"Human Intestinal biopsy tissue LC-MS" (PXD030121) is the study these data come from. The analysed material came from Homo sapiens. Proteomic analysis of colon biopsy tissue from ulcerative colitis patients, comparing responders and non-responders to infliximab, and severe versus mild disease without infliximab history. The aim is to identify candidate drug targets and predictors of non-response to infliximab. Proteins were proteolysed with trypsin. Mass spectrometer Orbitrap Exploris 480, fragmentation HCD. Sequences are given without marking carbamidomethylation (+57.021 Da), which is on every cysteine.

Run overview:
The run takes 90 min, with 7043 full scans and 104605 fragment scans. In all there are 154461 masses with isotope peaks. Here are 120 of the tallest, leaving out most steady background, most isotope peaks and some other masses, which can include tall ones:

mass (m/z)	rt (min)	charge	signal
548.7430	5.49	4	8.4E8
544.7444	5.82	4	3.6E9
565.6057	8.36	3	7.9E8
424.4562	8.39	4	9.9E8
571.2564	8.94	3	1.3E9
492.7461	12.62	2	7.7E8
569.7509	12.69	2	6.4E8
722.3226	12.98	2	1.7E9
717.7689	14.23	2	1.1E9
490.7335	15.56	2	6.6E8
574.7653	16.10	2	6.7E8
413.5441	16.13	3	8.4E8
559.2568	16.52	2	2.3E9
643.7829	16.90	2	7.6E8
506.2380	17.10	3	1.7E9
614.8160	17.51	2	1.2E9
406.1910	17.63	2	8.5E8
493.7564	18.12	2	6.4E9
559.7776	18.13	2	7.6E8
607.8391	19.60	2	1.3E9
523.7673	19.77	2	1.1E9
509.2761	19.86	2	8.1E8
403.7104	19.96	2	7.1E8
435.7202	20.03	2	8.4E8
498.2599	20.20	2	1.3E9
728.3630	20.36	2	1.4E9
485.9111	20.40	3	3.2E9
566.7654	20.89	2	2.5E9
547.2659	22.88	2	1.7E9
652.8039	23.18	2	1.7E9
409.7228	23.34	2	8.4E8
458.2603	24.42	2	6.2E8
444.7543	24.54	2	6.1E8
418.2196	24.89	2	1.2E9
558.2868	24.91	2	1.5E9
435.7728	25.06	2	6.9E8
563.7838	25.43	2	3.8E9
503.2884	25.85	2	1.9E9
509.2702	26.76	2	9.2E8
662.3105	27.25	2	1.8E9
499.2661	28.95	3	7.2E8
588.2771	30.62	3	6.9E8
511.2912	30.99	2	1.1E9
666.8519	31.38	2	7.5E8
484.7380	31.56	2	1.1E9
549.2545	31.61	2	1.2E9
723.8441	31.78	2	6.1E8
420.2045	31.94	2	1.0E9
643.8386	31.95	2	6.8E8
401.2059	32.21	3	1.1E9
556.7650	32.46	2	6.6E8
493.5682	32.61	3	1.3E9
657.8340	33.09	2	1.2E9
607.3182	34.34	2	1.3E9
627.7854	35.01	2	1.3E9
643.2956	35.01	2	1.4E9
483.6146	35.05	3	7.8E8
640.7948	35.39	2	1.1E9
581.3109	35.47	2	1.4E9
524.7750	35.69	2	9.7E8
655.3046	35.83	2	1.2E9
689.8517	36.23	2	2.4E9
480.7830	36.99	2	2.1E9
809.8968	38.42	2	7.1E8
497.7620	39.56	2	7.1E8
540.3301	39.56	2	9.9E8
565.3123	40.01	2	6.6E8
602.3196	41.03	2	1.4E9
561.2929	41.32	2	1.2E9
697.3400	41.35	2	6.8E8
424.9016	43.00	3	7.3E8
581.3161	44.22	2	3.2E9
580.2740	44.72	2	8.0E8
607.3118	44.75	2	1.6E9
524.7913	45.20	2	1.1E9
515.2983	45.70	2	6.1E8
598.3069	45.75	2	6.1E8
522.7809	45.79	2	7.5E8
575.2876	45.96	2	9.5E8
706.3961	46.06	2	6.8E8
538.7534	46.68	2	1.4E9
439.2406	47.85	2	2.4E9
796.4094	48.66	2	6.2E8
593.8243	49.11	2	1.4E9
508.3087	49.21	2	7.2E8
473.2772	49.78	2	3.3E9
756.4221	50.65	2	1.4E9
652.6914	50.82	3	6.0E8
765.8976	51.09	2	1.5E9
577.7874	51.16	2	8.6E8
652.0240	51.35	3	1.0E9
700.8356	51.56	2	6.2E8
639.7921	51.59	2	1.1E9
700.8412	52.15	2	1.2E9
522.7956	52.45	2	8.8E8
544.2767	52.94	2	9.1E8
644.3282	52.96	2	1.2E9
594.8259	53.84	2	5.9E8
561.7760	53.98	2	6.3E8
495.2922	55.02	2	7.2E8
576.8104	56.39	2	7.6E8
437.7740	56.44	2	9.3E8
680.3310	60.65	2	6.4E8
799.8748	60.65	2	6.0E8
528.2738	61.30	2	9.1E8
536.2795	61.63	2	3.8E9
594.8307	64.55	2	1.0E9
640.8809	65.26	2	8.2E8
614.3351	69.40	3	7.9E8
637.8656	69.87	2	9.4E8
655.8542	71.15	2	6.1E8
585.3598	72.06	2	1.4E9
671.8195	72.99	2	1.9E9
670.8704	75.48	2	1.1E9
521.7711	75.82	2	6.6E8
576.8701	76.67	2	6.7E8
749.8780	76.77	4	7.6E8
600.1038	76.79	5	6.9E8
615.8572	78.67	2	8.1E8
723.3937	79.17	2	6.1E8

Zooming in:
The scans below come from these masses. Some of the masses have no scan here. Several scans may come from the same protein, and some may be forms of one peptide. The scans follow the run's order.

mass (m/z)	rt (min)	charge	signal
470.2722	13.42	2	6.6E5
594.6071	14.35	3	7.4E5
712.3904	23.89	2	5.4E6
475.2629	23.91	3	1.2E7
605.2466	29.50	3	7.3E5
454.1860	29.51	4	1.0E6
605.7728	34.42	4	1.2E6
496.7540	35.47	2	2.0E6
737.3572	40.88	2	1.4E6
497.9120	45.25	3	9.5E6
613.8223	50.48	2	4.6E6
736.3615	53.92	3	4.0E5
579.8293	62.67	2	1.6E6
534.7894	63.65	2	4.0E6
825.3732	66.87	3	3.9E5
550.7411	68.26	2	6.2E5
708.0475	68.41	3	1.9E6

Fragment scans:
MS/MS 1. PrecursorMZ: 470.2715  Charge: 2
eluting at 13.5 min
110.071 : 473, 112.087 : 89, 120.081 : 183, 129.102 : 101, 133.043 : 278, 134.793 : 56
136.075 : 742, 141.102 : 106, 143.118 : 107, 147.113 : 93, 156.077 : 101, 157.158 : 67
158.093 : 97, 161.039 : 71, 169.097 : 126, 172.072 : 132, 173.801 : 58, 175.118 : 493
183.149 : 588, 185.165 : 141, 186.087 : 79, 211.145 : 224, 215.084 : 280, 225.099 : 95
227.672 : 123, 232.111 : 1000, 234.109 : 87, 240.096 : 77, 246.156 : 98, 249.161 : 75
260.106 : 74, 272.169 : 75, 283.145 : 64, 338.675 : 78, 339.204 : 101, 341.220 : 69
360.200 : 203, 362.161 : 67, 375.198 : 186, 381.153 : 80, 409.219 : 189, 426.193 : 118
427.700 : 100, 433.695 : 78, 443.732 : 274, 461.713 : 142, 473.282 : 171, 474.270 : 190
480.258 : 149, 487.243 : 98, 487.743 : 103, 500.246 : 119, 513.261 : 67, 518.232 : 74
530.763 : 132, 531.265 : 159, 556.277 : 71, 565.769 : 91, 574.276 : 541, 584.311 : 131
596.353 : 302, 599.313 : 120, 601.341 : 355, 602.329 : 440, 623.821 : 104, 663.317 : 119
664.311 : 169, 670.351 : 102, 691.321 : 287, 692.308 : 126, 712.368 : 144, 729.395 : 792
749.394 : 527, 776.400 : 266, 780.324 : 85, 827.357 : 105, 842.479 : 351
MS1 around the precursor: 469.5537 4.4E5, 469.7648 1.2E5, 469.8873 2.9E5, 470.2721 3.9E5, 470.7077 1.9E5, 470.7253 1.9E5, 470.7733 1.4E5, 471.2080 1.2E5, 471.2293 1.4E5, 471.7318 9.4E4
Fragment annotation: 112.087 immonium R-NH3; 158.093 y1-NH3; 175.118 y1; 183.149 a2; 211.145 b2; 339.204 b3; 360.200 y3; 473.282 y4; 584.311 y5-NH3; 601.341 y5; 712.368 y6-NH3; 729.395 y6; 842.479 y7
Top hit: PLQQLGQR
Match confidence: near certain, 99%
Protein: Carbonic anhydrase 4 (CA4, P22748)

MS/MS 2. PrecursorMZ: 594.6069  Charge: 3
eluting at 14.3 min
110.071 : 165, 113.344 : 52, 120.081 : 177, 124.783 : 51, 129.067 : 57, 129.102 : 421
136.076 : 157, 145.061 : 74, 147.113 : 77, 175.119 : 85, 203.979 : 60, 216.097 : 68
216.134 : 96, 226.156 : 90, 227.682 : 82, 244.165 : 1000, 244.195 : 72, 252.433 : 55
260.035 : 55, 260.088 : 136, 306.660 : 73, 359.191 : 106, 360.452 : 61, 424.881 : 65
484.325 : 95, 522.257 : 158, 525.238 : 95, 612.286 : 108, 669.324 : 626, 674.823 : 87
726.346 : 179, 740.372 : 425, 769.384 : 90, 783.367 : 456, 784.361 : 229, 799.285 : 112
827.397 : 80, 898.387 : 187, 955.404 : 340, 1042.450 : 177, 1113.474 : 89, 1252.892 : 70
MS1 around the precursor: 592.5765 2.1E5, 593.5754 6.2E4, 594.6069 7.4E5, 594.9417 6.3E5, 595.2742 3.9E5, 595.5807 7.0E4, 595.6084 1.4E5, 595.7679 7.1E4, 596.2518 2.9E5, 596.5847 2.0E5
Fragment annotation: 120.081 immonium F; 129.067 int(GA); 129.102 y1-H2O; 136.076 immonium Y; 145.061 int(SG); 147.113 y1; 216.097 int(GAS); 216.134 b2; 226.156 y2-H2O; 244.165 y2; 260.088 int(SGD); 306.660 b8^2+; 359.191 y3; 522.257 y4; 669.324 b9; 726.346 y6; 740.372 b10; 783.367 y7; 827.397 b11; 898.387 y8; 955.404 y9; 1042.450 y10; 1113.474 b15
Top hit: KSPGGAGGGASGDGGFYDPK
Match confidence: near certain, 99%
Protein: Isoform Alpha of Nectin-2 (NECTIN2, Q92692-2)

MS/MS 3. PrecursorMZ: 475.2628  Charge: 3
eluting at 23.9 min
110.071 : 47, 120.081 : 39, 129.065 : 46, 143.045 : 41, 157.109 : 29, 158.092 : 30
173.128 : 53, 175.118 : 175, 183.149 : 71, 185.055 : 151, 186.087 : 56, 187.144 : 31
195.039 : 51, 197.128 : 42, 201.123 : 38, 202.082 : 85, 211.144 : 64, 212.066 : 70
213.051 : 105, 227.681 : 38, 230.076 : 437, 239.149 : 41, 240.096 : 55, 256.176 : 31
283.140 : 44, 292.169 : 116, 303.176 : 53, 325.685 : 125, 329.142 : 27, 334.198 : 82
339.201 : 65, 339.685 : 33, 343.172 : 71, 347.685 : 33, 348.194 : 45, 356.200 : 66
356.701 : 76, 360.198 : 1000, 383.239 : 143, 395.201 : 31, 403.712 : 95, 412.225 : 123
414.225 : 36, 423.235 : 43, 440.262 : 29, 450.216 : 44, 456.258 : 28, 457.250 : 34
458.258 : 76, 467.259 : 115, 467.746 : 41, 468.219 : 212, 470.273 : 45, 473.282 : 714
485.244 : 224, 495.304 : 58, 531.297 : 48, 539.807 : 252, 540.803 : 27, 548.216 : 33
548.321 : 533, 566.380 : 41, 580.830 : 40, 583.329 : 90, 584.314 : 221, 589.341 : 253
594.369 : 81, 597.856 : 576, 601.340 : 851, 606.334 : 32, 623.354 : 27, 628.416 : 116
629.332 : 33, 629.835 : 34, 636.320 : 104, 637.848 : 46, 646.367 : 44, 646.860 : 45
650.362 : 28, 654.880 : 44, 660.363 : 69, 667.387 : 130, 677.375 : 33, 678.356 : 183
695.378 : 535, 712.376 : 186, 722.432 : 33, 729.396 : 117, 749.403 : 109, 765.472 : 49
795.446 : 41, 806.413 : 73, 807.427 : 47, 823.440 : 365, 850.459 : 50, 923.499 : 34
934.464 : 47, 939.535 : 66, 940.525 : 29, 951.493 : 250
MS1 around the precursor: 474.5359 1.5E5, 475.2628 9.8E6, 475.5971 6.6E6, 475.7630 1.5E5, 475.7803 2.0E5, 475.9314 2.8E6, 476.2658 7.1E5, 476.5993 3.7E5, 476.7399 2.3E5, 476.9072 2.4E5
Relative to scan 1, the neutral mass is about 484.24 Da heavier. Shared peaks include that scan's y1, y3, y4, y5 and y6. Moved by the same mass: that scan's b2 to 695.378 (b6 here), b3 to 823.440 (b7 here).
Fragment annotation: 157.109 y1-H2O; 158.092 y1-NH3; 175.118 y1; 183.149 int(PL-CO); 186.087 int(GQ); 202.082 a2; 211.144 int(PL); 212.066 b2-H2O; 213.051 b2-NH3; 230.076 b2; 256.176 int(VR); 283.140 b5-NH3^2+; 303.176 y2; 329.142 b3; 339.201 int(PLQ); 339.685 b6-NH3^2+; 343.172 y3-NH3; 348.194 b6^2+; 360.198 y3; 403.712 b7-NH3^2+; 412.225 b7^2+; 456.258 y4-NH3; 457.250 a4; 467.259 int(PLQQ); 468.219 b4-NH3; 470.273 y8^2+; 473.282 y4; 485.244 b4; 495.304 int(RPLQ); 539.807 y9-NH3^2+; 548.321 y9^2+; 584.314 y5-NH3; 589.341 y10-NH3^2+; 597.856 y10^2+; 601.340 y5; 646.367 y11-NH3^2+; 654.880 y11^2+; 667.387 a6; 677.375 b6-H2O; 678.356 b6-NH3; 695.378 b6; 712.376 y6-NH3; 729.396 y6; 795.446 a7; 806.413 b7-NH3; 823.440 b7; 923.499 a8; 934.464 b8-NH3; 939.535 y8; 951.493 b8
Top hit: DNVRPLQQLGQR
Match confidence: near certain, 99%
Protein: Carbonic anhydrase 4 (CA4, P22748)

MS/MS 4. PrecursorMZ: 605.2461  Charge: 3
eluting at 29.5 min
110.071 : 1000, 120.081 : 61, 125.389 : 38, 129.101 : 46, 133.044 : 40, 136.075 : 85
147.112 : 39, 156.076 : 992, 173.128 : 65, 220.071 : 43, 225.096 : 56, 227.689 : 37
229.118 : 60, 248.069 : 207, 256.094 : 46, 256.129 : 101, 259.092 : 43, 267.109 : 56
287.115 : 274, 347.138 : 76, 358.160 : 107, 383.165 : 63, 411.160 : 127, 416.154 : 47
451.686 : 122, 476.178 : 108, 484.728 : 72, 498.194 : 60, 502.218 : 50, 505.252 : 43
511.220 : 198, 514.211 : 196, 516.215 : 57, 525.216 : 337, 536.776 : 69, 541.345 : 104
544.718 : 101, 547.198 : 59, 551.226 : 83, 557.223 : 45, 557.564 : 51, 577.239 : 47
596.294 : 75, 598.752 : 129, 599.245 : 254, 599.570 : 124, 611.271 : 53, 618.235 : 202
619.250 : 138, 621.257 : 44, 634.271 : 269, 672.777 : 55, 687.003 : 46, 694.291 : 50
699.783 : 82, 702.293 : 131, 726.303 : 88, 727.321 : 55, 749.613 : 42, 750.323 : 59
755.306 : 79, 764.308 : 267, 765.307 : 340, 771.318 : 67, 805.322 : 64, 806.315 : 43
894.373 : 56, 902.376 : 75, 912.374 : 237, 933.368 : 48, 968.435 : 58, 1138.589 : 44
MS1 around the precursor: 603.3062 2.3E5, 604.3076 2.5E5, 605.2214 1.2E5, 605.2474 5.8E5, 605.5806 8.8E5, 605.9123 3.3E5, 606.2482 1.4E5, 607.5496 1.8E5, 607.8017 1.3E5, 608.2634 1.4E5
Fragment annotation: 110.071 immonium H; 120.081 immonium F; 156.076 y1; 225.096 int(HS); 229.118 int(LD); 256.094 b3-H2O; 267.109 int(EH); 287.115 y2; 383.165 b8-H2O^2+; 411.160 b4; 416.154 y3; 451.686 y7^2+; 498.194 b5; 514.211 y13^3+; 516.215 y8^2+; 525.216 b10^2+; 544.718 y9^2+; 547.198 y4; 557.223 y14^3+; 598.752 b11^2+; 599.245 parent-H2O^3+; 599.570 parent-NH3^3+; 611.271 b6; 618.235 y5; 634.271 b12^2+; 699.783 b13^2+; 702.293 y12^2+; 726.303 b7; 755.306 b14-H2O^2+; 764.308 b14^2+; 765.307 y6; 894.373 b9-H2O; 902.376 y7; 912.374 b9
Top hit: GSEHSLDGEHFAMEMH
Match confidence: near certain, 99%
Protein: Carbonic anhydrase 4 (CA4, P22748)

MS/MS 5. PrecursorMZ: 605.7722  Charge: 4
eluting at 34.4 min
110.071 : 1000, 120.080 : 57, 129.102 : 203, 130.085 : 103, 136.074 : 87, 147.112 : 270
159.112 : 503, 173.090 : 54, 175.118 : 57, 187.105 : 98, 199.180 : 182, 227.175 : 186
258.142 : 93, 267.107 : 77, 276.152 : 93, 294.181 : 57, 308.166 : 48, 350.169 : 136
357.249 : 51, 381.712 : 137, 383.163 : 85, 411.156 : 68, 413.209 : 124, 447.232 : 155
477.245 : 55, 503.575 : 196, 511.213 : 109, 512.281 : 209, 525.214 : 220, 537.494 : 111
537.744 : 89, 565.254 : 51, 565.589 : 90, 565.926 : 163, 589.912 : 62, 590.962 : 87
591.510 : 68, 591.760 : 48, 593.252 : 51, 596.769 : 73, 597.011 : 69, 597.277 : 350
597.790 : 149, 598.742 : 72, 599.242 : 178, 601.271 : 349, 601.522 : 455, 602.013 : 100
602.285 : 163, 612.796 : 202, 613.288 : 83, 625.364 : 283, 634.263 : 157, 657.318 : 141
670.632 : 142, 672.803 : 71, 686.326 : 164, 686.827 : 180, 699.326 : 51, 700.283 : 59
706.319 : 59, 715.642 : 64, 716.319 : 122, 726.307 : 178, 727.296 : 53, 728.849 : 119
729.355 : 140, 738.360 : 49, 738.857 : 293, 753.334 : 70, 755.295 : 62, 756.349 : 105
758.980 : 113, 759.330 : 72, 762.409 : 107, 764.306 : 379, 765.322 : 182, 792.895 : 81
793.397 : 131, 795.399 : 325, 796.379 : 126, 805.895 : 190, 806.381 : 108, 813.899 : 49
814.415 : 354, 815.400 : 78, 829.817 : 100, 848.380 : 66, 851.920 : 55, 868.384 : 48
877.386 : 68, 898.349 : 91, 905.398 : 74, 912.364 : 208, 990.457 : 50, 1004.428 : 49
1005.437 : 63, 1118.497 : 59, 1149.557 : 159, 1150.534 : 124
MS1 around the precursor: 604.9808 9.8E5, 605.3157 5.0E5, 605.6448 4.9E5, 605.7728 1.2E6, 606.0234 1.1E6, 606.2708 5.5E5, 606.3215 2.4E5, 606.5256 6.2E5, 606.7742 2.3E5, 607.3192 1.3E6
Relative to scan 4, this peptide measures about 606.34 Da heavier. Shared peaks include that scan's b4, b7, b9, b10^2+, b11^2+, b12^2+ and b14^2+. Shifted by that mass, divided by the ion's charge: scan 4's y1 to 762.409 (y6 here), y13^3+ to 716.319 (y18^3+ here), y14^3+ to 759.330 (y19^3+ here).
Fragment annotation: 110.071 immonium H; 120.080 immonium F; 129.102 y1-H2O; 130.085 y1-NH3; 147.112 y1; 258.142 y2-H2O; 267.107 int(EH); 276.152 y2; 381.712 y6^2+; 383.163 b8-H2O^2+; 411.156 b4; 413.209 y3; 447.232 y7^2+; 503.575 y12^3+; 512.281 y4; 525.214 b10^2+; 537.494 y18^4+; 537.744 y18^4+ isotope; 565.589 y14^3+; 565.926 y14^3+ isotope; 591.510 y20^4+; 591.760 y20^4+ isotope; 593.252 b6-H2O; 598.742 b11^2+; 599.242 b16^3+; 601.271 parent-H2O^4+; 601.522 parent-NH3^4+; 612.796 y10^2+; 625.364 y5; 634.263 b12^2+; 670.632 y17^3+; 686.326 y11^2+; 686.827 y11^2+ isotope; 715.642 b19^3+; 716.319 y18^3+; 726.307 b7; 755.295 b14-H2O^2+; 759.330 y19^3+; 762.409 y6; 764.306 b14^2+; 765.322 b8-H2O; 829.817 b15^2+; 898.349 b16^2+; 905.398 y15^2+; 912.364 b9; 1004.428 b18^2+; 1005.437 y17^2+
Top hit: GSEHSLDGEHFAMEMHIVHEK
Match confidence: near certain, 99%
Protein: Carbonic anhydrase 4 (CA4, P22748)

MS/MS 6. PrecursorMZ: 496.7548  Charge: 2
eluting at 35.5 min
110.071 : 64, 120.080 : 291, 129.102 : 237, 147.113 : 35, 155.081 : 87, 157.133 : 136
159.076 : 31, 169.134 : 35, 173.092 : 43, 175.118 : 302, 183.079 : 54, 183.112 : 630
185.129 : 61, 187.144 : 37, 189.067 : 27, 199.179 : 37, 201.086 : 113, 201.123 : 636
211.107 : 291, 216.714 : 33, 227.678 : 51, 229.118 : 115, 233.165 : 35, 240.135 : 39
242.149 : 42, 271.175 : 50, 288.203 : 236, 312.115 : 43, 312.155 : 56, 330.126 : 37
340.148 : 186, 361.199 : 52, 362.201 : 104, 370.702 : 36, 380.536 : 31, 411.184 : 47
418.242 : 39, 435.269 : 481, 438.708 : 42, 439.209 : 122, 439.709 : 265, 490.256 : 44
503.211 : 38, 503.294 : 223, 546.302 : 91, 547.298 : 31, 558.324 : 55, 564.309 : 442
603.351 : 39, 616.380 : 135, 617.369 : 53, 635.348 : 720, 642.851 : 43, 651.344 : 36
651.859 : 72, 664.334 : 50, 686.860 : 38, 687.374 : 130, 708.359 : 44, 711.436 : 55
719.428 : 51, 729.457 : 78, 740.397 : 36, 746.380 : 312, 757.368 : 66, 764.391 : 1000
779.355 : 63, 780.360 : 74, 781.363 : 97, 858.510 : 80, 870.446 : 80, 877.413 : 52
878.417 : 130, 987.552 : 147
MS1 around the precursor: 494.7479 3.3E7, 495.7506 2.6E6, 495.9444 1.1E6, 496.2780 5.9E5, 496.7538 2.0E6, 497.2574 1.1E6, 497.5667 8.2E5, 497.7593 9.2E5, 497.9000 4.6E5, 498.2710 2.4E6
Fragment annotation: 120.080 immonium F; 173.092 int(EA-CO); 175.118 y1; 201.086 int(EA); 201.123 a2; 211.107 b2-H2O; 229.118 b2; 271.175 y2-NH3; 288.203 y2; 312.115 int(EAE-H2O); 330.126 int(EAE); 340.148 b3-H2O; 411.184 b4-H2O; 418.242 y3-NH3; 435.269 y3; 546.302 y4-H2O; 564.309 y4; 635.348 y5; 746.380 y6-H2O; 764.391 y6
Top hit: EVEAEFLR
Match confidence: near certain, 99%
Protein: Inositol 1,4,5-triphosphate receptor associated 2 (IRAG2, Q12912)
Likely also present: LAGEKEELLSQIR (3+), giving 185.129 b2; 242.149 b3; 503.294 y4; 729.457 y6; 757.368 b7

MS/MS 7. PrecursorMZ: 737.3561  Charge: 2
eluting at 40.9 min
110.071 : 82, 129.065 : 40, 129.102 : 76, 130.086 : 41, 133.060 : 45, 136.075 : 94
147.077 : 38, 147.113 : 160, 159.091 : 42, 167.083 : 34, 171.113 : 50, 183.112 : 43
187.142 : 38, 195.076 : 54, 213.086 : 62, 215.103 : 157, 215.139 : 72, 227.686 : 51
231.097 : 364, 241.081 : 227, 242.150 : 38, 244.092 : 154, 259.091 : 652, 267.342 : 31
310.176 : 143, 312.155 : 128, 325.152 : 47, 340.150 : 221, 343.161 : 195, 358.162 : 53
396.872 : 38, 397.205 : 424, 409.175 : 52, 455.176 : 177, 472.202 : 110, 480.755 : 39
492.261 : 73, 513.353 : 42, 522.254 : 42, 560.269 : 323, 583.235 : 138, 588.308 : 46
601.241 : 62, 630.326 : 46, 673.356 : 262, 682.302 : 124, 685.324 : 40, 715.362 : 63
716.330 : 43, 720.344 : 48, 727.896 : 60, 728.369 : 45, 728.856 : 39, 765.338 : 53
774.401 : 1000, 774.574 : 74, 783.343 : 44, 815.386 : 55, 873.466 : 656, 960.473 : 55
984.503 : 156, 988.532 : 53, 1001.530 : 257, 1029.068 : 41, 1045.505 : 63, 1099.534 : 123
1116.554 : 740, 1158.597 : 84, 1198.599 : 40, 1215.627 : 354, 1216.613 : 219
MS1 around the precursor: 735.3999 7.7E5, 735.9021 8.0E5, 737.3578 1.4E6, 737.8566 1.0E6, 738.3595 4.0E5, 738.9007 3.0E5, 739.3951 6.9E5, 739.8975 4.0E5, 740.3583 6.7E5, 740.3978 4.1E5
Fragment annotation: 129.102 y1-H2O; 130.086 y1-NH3; 136.075 immonium Y; 147.113 y1; 187.142 int(TL-CO); 215.103 int(VD); 215.139 int(TL); 231.097 a2; 241.081 b2-H2O; 244.092 int(DQ); 259.091 b2; 310.176 y2; 340.150 b3-H2O; 343.161 int(VDQ); 358.162 b3; 397.205 y3; 455.176 b4-H2O; 472.202 int(EVDQ); 492.261 y8-H2O^2+; 560.269 y4; 583.235 b5-H2O; 601.241 b5; 673.356 y5; 682.302 b6-H2O; 728.856 parent-NH3^2+; 774.401 y6; 783.343 b7-H2O; 873.466 y7; 984.503 y8-NH3; 1001.530 y8; 1099.534 y9-NH3; 1116.554 y9; 1198.599 y10-NH3; 1215.627 y10
Top hit: EEVDQVTLYSYK
Match confidence: near certain, 99%
Protein: Inter-alpha-trypsin inhibitor heavy chain H2 (ITIH2, P19823)

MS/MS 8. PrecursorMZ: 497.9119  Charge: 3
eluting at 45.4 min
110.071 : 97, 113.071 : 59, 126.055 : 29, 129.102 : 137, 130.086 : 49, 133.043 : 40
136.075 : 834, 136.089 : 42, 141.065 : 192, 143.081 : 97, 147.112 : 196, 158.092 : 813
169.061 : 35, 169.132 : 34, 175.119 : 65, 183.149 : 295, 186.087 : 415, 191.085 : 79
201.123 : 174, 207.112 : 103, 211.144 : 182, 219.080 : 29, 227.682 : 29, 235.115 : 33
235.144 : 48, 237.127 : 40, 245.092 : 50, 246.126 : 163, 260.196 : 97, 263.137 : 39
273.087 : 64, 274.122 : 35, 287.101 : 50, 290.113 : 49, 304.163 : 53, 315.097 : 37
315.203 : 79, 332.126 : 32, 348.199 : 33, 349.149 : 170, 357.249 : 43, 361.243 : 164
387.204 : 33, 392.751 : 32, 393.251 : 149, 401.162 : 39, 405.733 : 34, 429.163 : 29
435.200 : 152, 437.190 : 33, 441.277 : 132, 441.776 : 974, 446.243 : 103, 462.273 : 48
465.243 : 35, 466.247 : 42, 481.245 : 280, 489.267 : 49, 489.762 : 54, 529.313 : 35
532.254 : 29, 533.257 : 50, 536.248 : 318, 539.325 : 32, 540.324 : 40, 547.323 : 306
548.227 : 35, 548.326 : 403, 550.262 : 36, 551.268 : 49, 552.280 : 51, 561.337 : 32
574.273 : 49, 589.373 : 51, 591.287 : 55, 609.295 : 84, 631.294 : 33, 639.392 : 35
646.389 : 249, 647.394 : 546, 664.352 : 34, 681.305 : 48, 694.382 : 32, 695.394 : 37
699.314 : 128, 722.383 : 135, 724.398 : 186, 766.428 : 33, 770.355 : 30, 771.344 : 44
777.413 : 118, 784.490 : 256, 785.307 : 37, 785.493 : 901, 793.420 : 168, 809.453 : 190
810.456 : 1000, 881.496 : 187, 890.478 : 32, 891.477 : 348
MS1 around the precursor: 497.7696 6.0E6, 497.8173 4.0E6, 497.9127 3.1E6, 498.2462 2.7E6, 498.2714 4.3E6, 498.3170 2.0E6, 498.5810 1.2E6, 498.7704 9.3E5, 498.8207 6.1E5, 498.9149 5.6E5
Fragment annotation: 110.071 immonium H; 136.075 immonium Y; 158.092 y1-NH3; 175.119 y1; 201.123 a2; 304.163 y2; 435.200 y3; 465.243 b4; 536.248 y4; 552.280 b5; 574.273 y10-NH3^2+; 591.287 b6-H2O; 609.295 b6; 681.305 y5-H2O; 699.314 y5; 722.383 b7; 770.355 y6; 793.420 b8
Top hit: DIVHSGLAYTMER
Match confidence: near certain, 99%
Protein: Glutamate dehydrogenase 1, mitochondrial (GLUD1, P00367)
Likely also present: NAYVWTLK (2+), giving 147.112 y1; 186.087 b2; 260.196 y2; 349.149 b3; 361.243 y3; 547.323 y4; 646.389 y5; 809.453 y6

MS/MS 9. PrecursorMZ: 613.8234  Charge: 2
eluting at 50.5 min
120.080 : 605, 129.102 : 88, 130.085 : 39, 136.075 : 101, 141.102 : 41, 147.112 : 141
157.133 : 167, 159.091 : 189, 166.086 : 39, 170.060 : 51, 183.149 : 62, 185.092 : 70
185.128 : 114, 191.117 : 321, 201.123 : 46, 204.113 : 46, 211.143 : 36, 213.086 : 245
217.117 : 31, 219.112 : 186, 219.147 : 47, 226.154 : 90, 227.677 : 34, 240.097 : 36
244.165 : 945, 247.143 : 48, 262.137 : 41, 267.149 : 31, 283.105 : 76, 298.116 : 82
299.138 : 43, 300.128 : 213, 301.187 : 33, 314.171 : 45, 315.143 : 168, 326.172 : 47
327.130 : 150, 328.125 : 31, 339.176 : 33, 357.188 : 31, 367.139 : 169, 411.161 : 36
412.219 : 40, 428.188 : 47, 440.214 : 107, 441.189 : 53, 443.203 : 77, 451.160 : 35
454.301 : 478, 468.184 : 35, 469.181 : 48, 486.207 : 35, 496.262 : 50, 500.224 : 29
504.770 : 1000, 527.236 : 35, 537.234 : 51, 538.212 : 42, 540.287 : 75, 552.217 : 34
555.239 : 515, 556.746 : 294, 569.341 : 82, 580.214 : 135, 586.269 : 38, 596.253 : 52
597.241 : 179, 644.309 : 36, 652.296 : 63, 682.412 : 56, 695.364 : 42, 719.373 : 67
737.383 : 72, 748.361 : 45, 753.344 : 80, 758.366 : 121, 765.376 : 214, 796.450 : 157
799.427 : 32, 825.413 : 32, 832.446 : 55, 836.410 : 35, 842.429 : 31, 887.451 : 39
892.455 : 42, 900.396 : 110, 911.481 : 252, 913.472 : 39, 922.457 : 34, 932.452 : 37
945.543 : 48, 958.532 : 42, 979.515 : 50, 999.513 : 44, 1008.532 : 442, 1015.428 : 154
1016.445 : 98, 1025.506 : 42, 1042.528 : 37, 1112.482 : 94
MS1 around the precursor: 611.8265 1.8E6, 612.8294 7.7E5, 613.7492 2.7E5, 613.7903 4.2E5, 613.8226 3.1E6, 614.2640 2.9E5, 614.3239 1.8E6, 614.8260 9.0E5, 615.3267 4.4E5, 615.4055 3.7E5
Fragment annotation: 120.080 immonium F; 129.102 y1-H2O; 130.085 y1-NH3; 147.112 y1; 183.149 int(PI-CO); 185.092 int(PD-CO); 191.117 a2; 211.143 int(PI); 213.086 int(PD); 219.112 b2; 226.154 y2-H2O; 244.165 y2; 326.172 int(LDP); 327.130 int(PDN); 440.214 int(PDNL); 454.301 y4; 496.262 y9-NH3^2+; 504.770 y9^2+; 540.287 y10^2+; 555.239 int(PDNLD); 652.296 int(PDNLDP); 682.412 y6; 796.450 y7; 911.481 y8; 1008.532 y9
Top hit: FAPDNLDPIPK
Match confidence: near certain, 99%
Protein: Inter-alpha-trypsin inhibitor heavy chain H2 (ITIH2, P19823)

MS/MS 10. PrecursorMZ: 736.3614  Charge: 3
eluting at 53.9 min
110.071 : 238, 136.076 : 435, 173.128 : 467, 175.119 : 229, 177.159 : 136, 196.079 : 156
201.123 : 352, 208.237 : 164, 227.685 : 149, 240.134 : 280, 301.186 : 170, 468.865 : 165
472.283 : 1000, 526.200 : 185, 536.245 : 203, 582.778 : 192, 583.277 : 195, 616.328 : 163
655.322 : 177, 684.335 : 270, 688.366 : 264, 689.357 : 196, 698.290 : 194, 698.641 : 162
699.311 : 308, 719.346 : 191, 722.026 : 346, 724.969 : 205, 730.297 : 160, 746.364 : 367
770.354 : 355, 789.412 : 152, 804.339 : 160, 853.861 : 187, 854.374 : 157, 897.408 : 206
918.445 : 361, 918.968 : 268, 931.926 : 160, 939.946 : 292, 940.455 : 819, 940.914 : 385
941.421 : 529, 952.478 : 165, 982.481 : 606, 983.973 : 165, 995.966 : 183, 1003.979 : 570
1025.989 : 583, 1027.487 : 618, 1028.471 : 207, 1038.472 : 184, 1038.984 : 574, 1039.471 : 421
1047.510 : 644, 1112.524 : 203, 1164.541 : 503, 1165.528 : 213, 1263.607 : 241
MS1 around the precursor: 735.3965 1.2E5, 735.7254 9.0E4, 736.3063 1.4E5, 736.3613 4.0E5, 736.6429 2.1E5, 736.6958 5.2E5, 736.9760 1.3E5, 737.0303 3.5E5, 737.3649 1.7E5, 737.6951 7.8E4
Compared with scan 8, the neutral mass is about 715.35 Da heavier. Recurring here: scan 8's y1, y4, y5 and y6.
Fragment annotation: 110.071 immonium H; 136.076 immonium Y; 173.128 a2; 175.119 y1; 201.123 b2; 240.134 b3-H2O; 536.245 y4; 582.778 y10^2+; 583.277 y10^2+ isotope; 699.311 y5; 746.364 y13^2+; 770.354 y6; 939.946 y16^2+; 940.455 y8; 1003.979 y18^2+; 1027.487 y9; 1038.984 y19-NH3^2+; 1047.510 y19^2+; 1164.541 y10; 1263.607 y11
Top hit: ISGASEK(carb)DIVHSGLAYTMER
Match confidence: very likely, 85%
Protein: Glutamate dehydrogenase 1, mitochondrial (GLUD1, P00367)

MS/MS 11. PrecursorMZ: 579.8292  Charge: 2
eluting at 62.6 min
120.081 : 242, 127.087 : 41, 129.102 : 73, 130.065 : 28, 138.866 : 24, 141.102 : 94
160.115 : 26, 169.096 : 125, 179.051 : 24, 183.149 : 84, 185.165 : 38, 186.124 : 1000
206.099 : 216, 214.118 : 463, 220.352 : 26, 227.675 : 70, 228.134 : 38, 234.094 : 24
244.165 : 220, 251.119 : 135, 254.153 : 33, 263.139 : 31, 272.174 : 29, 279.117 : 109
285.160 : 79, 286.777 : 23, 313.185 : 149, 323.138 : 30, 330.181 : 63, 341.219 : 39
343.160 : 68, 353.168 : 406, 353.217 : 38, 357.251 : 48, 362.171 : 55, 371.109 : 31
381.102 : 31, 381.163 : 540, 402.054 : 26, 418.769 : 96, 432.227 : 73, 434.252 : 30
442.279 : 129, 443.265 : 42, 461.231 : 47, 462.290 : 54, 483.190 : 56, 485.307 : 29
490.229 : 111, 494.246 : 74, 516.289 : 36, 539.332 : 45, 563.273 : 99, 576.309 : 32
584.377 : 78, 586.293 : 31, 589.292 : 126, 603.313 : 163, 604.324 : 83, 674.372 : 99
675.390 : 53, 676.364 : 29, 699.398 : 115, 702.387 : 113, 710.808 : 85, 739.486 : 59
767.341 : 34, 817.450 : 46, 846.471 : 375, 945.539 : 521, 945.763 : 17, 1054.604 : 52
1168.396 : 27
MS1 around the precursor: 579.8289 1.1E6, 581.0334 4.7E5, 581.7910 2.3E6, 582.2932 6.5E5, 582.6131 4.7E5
Fragment annotation: 120.081 immonium F; 129.102 y1-H2O; 186.124 a2; 214.118 b2; 228.134 int(VQ); 244.165 y2; 313.185 b3; 341.219 int(VQI); 343.160 int(DVQ); 357.251 y3; 362.171 int(VFD); 485.307 y4; 490.229 int(FDVQ); 584.377 y5; 699.398 y6; 846.471 y7; 945.539 y8
Top hit: NVVFDVQIPK
Match confidence: near certain, 99%
Protein: Inter-alpha-trypsin inhibitor heavy chain H2 (ITIH2, P19823)

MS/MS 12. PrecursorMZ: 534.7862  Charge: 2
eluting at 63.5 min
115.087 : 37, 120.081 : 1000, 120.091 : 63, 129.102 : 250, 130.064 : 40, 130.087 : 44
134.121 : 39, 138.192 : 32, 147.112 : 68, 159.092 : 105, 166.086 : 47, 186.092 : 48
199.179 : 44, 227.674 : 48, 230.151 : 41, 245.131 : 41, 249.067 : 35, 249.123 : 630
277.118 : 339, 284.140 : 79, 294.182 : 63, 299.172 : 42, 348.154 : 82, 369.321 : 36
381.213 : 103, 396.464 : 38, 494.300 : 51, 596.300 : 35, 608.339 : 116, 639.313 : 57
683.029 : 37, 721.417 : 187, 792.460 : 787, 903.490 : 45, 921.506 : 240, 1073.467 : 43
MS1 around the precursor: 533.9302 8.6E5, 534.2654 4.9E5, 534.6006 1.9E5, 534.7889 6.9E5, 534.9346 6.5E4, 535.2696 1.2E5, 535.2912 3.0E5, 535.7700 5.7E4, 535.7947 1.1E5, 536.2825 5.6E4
Fragment annotation: 120.081 immonium F; 129.102 y1-H2O; 130.087 y1-NH3; 147.112 y1; 249.123 a2; 277.118 b2; 294.182 y2; 299.172 int(ALN); 348.154 b3; 381.213 y3; 494.300 y4; 608.339 y5; 721.417 y6; 792.460 y7; 903.490 y8-H2O; 921.506 y8
Top hit: FEALNLSFK
Match confidence: near certain, 99%
Protein: POU domain, class 2, transcription factor 1 (POU2F1, P14859) (or a close relative)

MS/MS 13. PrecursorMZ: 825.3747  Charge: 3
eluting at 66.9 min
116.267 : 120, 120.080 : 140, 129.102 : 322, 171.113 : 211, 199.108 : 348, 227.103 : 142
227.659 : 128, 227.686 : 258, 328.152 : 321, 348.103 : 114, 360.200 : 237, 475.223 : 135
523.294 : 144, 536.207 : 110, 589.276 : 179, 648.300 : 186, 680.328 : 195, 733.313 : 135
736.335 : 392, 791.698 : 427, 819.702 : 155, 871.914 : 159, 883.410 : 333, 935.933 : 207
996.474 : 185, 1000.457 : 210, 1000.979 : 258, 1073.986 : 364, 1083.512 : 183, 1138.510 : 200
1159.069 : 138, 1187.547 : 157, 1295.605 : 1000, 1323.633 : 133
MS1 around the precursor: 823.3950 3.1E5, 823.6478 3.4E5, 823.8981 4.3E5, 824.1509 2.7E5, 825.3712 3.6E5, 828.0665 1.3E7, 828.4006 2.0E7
Fragment annotation: 120.080 immonium F; 171.113 a2; 199.108 b2; 227.103 int(PE); 328.152 b3; 360.200 y3; 475.223 b4; 589.276 y5; 648.300 y11^2+; 733.313 b6; 736.335 y6; 791.698 y20^3+; 819.702 parent-NH3^3+; 883.410 y7; 935.933 y16^2+; 996.474 y8; 1000.457 b17^2+; 1073.986 y18^2+; 1083.512 y9; 1138.510 y19^2+; 1295.605 y11
Top hit: TPEFEEFNGKPDSLFFNDGQR
Match confidence: near certain, 99%
Protein: Anoctamin-6 (ANO6, Q4KMQ2)

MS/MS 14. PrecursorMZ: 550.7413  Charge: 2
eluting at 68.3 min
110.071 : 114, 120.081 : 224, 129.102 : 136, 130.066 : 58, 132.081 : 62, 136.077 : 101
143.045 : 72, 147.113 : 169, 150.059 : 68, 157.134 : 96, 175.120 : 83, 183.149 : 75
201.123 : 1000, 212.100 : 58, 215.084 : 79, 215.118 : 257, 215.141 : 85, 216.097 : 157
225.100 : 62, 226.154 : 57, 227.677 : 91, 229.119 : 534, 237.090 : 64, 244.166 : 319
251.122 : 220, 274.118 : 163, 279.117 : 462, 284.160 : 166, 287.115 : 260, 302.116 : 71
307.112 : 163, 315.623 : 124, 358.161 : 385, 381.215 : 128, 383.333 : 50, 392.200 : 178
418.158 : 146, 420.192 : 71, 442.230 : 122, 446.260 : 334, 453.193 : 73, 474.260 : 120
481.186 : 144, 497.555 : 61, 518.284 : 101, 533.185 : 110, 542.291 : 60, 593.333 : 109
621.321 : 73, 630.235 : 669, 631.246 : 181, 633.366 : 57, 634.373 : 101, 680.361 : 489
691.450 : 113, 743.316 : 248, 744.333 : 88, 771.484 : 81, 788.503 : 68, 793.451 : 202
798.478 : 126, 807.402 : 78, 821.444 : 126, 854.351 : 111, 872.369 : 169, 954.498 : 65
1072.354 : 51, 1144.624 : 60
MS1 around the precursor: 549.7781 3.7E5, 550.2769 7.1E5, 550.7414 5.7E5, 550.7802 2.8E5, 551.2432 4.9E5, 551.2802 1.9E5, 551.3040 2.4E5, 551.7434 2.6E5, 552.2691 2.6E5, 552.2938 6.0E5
Fragment annotation: 110.071 immonium H; 150.059 y1; 201.123 a2; 229.119 b2; 287.115 y2; 315.623 y5^2+; 358.161 b3; 418.158 y3; 481.186 int(PDMH); 533.185 y4; 630.235 y5; 743.316 y6; 854.351 y7-H2O; 872.369 y7
Top hit: DLELPDMHM
Match confidence: near certain, 99%
Protein: Polyhomeotic-like protein 2 (PHC2, Q8IXK0)

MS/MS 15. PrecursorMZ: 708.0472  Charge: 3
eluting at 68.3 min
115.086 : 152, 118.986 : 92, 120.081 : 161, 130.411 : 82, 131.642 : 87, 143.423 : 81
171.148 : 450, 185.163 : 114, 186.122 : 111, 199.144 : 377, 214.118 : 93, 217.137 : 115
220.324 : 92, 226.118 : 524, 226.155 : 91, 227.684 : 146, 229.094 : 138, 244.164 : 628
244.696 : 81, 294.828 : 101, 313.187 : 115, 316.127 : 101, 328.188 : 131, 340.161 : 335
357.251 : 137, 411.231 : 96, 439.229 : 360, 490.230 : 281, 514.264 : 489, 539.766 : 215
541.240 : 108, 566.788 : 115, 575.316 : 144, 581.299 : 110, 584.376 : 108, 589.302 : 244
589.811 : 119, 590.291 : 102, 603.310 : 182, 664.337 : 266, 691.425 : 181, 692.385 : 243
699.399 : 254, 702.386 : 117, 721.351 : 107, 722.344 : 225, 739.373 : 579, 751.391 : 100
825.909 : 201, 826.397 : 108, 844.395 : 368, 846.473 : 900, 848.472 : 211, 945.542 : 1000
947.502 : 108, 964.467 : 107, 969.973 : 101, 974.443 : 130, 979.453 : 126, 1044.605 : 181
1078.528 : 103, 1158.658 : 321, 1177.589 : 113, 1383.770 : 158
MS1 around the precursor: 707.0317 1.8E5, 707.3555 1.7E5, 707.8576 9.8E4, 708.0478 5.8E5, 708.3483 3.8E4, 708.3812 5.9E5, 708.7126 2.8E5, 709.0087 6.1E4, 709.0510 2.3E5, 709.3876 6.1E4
Compared with scan 11, the neutral mass is about 963.48 Da heavier. The peaks in common include scan 11's y2, y3, y5, y6, y7 and y8. Moved by the same mass: that scan's b2 to 1177.589 (b11 here).
Fragment annotation: 120.081 immonium F; 171.148 a2; 186.122 int(VN-CO); 199.144 b2; 214.118 int(VN); 226.118 int(PQ); 226.155 y2-H2O; 229.094 int(NN); 244.164 y2; 313.187 b3; 316.127 int(NNS); 340.161 int(PQN); 357.251 y3; 439.229 int(PQNV); 490.230 int(FDVQ); 514.264 b5; 584.376 y5; 664.337 int(PQPQNV); 692.385 y12^2+; 699.399 y6; 702.386 parent-NH3^3+; 721.351 b7-H2O; 722.344 b7-NH3; 739.373 b7; 846.473 y7; 848.472 y15^2+; 945.542 y8; 964.467 b9; 1044.605 y9; 1078.528 b10; 1158.658 y10; 1177.589 b11; 1383.770 y12
Top hit: VVNNSPQPQNVVFDVQIPK
Match confidence: near certain, 99%
Protein: Inter-alpha-trypsin inhibitor heavy chain H2 (ITIH2, P19823)

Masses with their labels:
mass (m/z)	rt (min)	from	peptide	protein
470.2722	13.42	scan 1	PLQQLGQR	CA4
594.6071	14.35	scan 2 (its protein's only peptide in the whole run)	KSPGGAGGGASGDGGFYDPK	NECTIN2 (rests on one peptide)
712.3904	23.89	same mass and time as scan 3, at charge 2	DNVRPLQQLGQR	CA4
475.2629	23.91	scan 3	DNVRPLQQLGQR	CA4
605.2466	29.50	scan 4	GSEHSLDGEHFAMEMH	CA4
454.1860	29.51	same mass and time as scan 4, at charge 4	GSEHSLDGEHFAMEMH	CA4
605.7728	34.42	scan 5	GSEHSLDGEHFAMEMHIVHEK	CA4
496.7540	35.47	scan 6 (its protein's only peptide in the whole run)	EVEAEFLR	IRAG2 (rests on one peptide)
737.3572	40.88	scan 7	EEVDQVTLYSYK	ITIH2
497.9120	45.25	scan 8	DIVHSGLAYTMER	GLUD1
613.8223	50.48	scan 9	FAPDNLDPIPK	ITIH2
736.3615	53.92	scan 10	ISGASEK(carb)DIVHSGLAYTMER	GLUD1
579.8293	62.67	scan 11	NVVFDVQIPK	ITIH2
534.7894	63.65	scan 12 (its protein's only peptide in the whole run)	FEALNLSFK	POU2F1 (or a close relative) (rests on one peptide)
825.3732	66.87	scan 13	TPEFEEFNGKPDSLFFNDGQR	ANO6
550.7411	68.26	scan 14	DLELPDMHM	PHC2
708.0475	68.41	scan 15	VVNNSPQPQNVVFDVQIPK	ITIH2

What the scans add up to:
- Scans 1, 3, 4 and 5: 4 peptides of Carbonic anhydrase 4 (CA4, P22748). These scans cover residues 125-145 and 268-279 of its 312 residues.
- Scans 7, 9, 11 and 15: 4 peptides of Inter-alpha-trypsin inhibitor heavy chain H2 (ITIH2, P19823). These scans cover residues 65-76, 94-112 and 299-309 of its 946 residues.
- Scans 8 and 10: 2 peptides of Glutamate dehydrogenase 1, mitochondrial (GLUD1, P00367). These scans cover residues 497-516 of its 558 residues.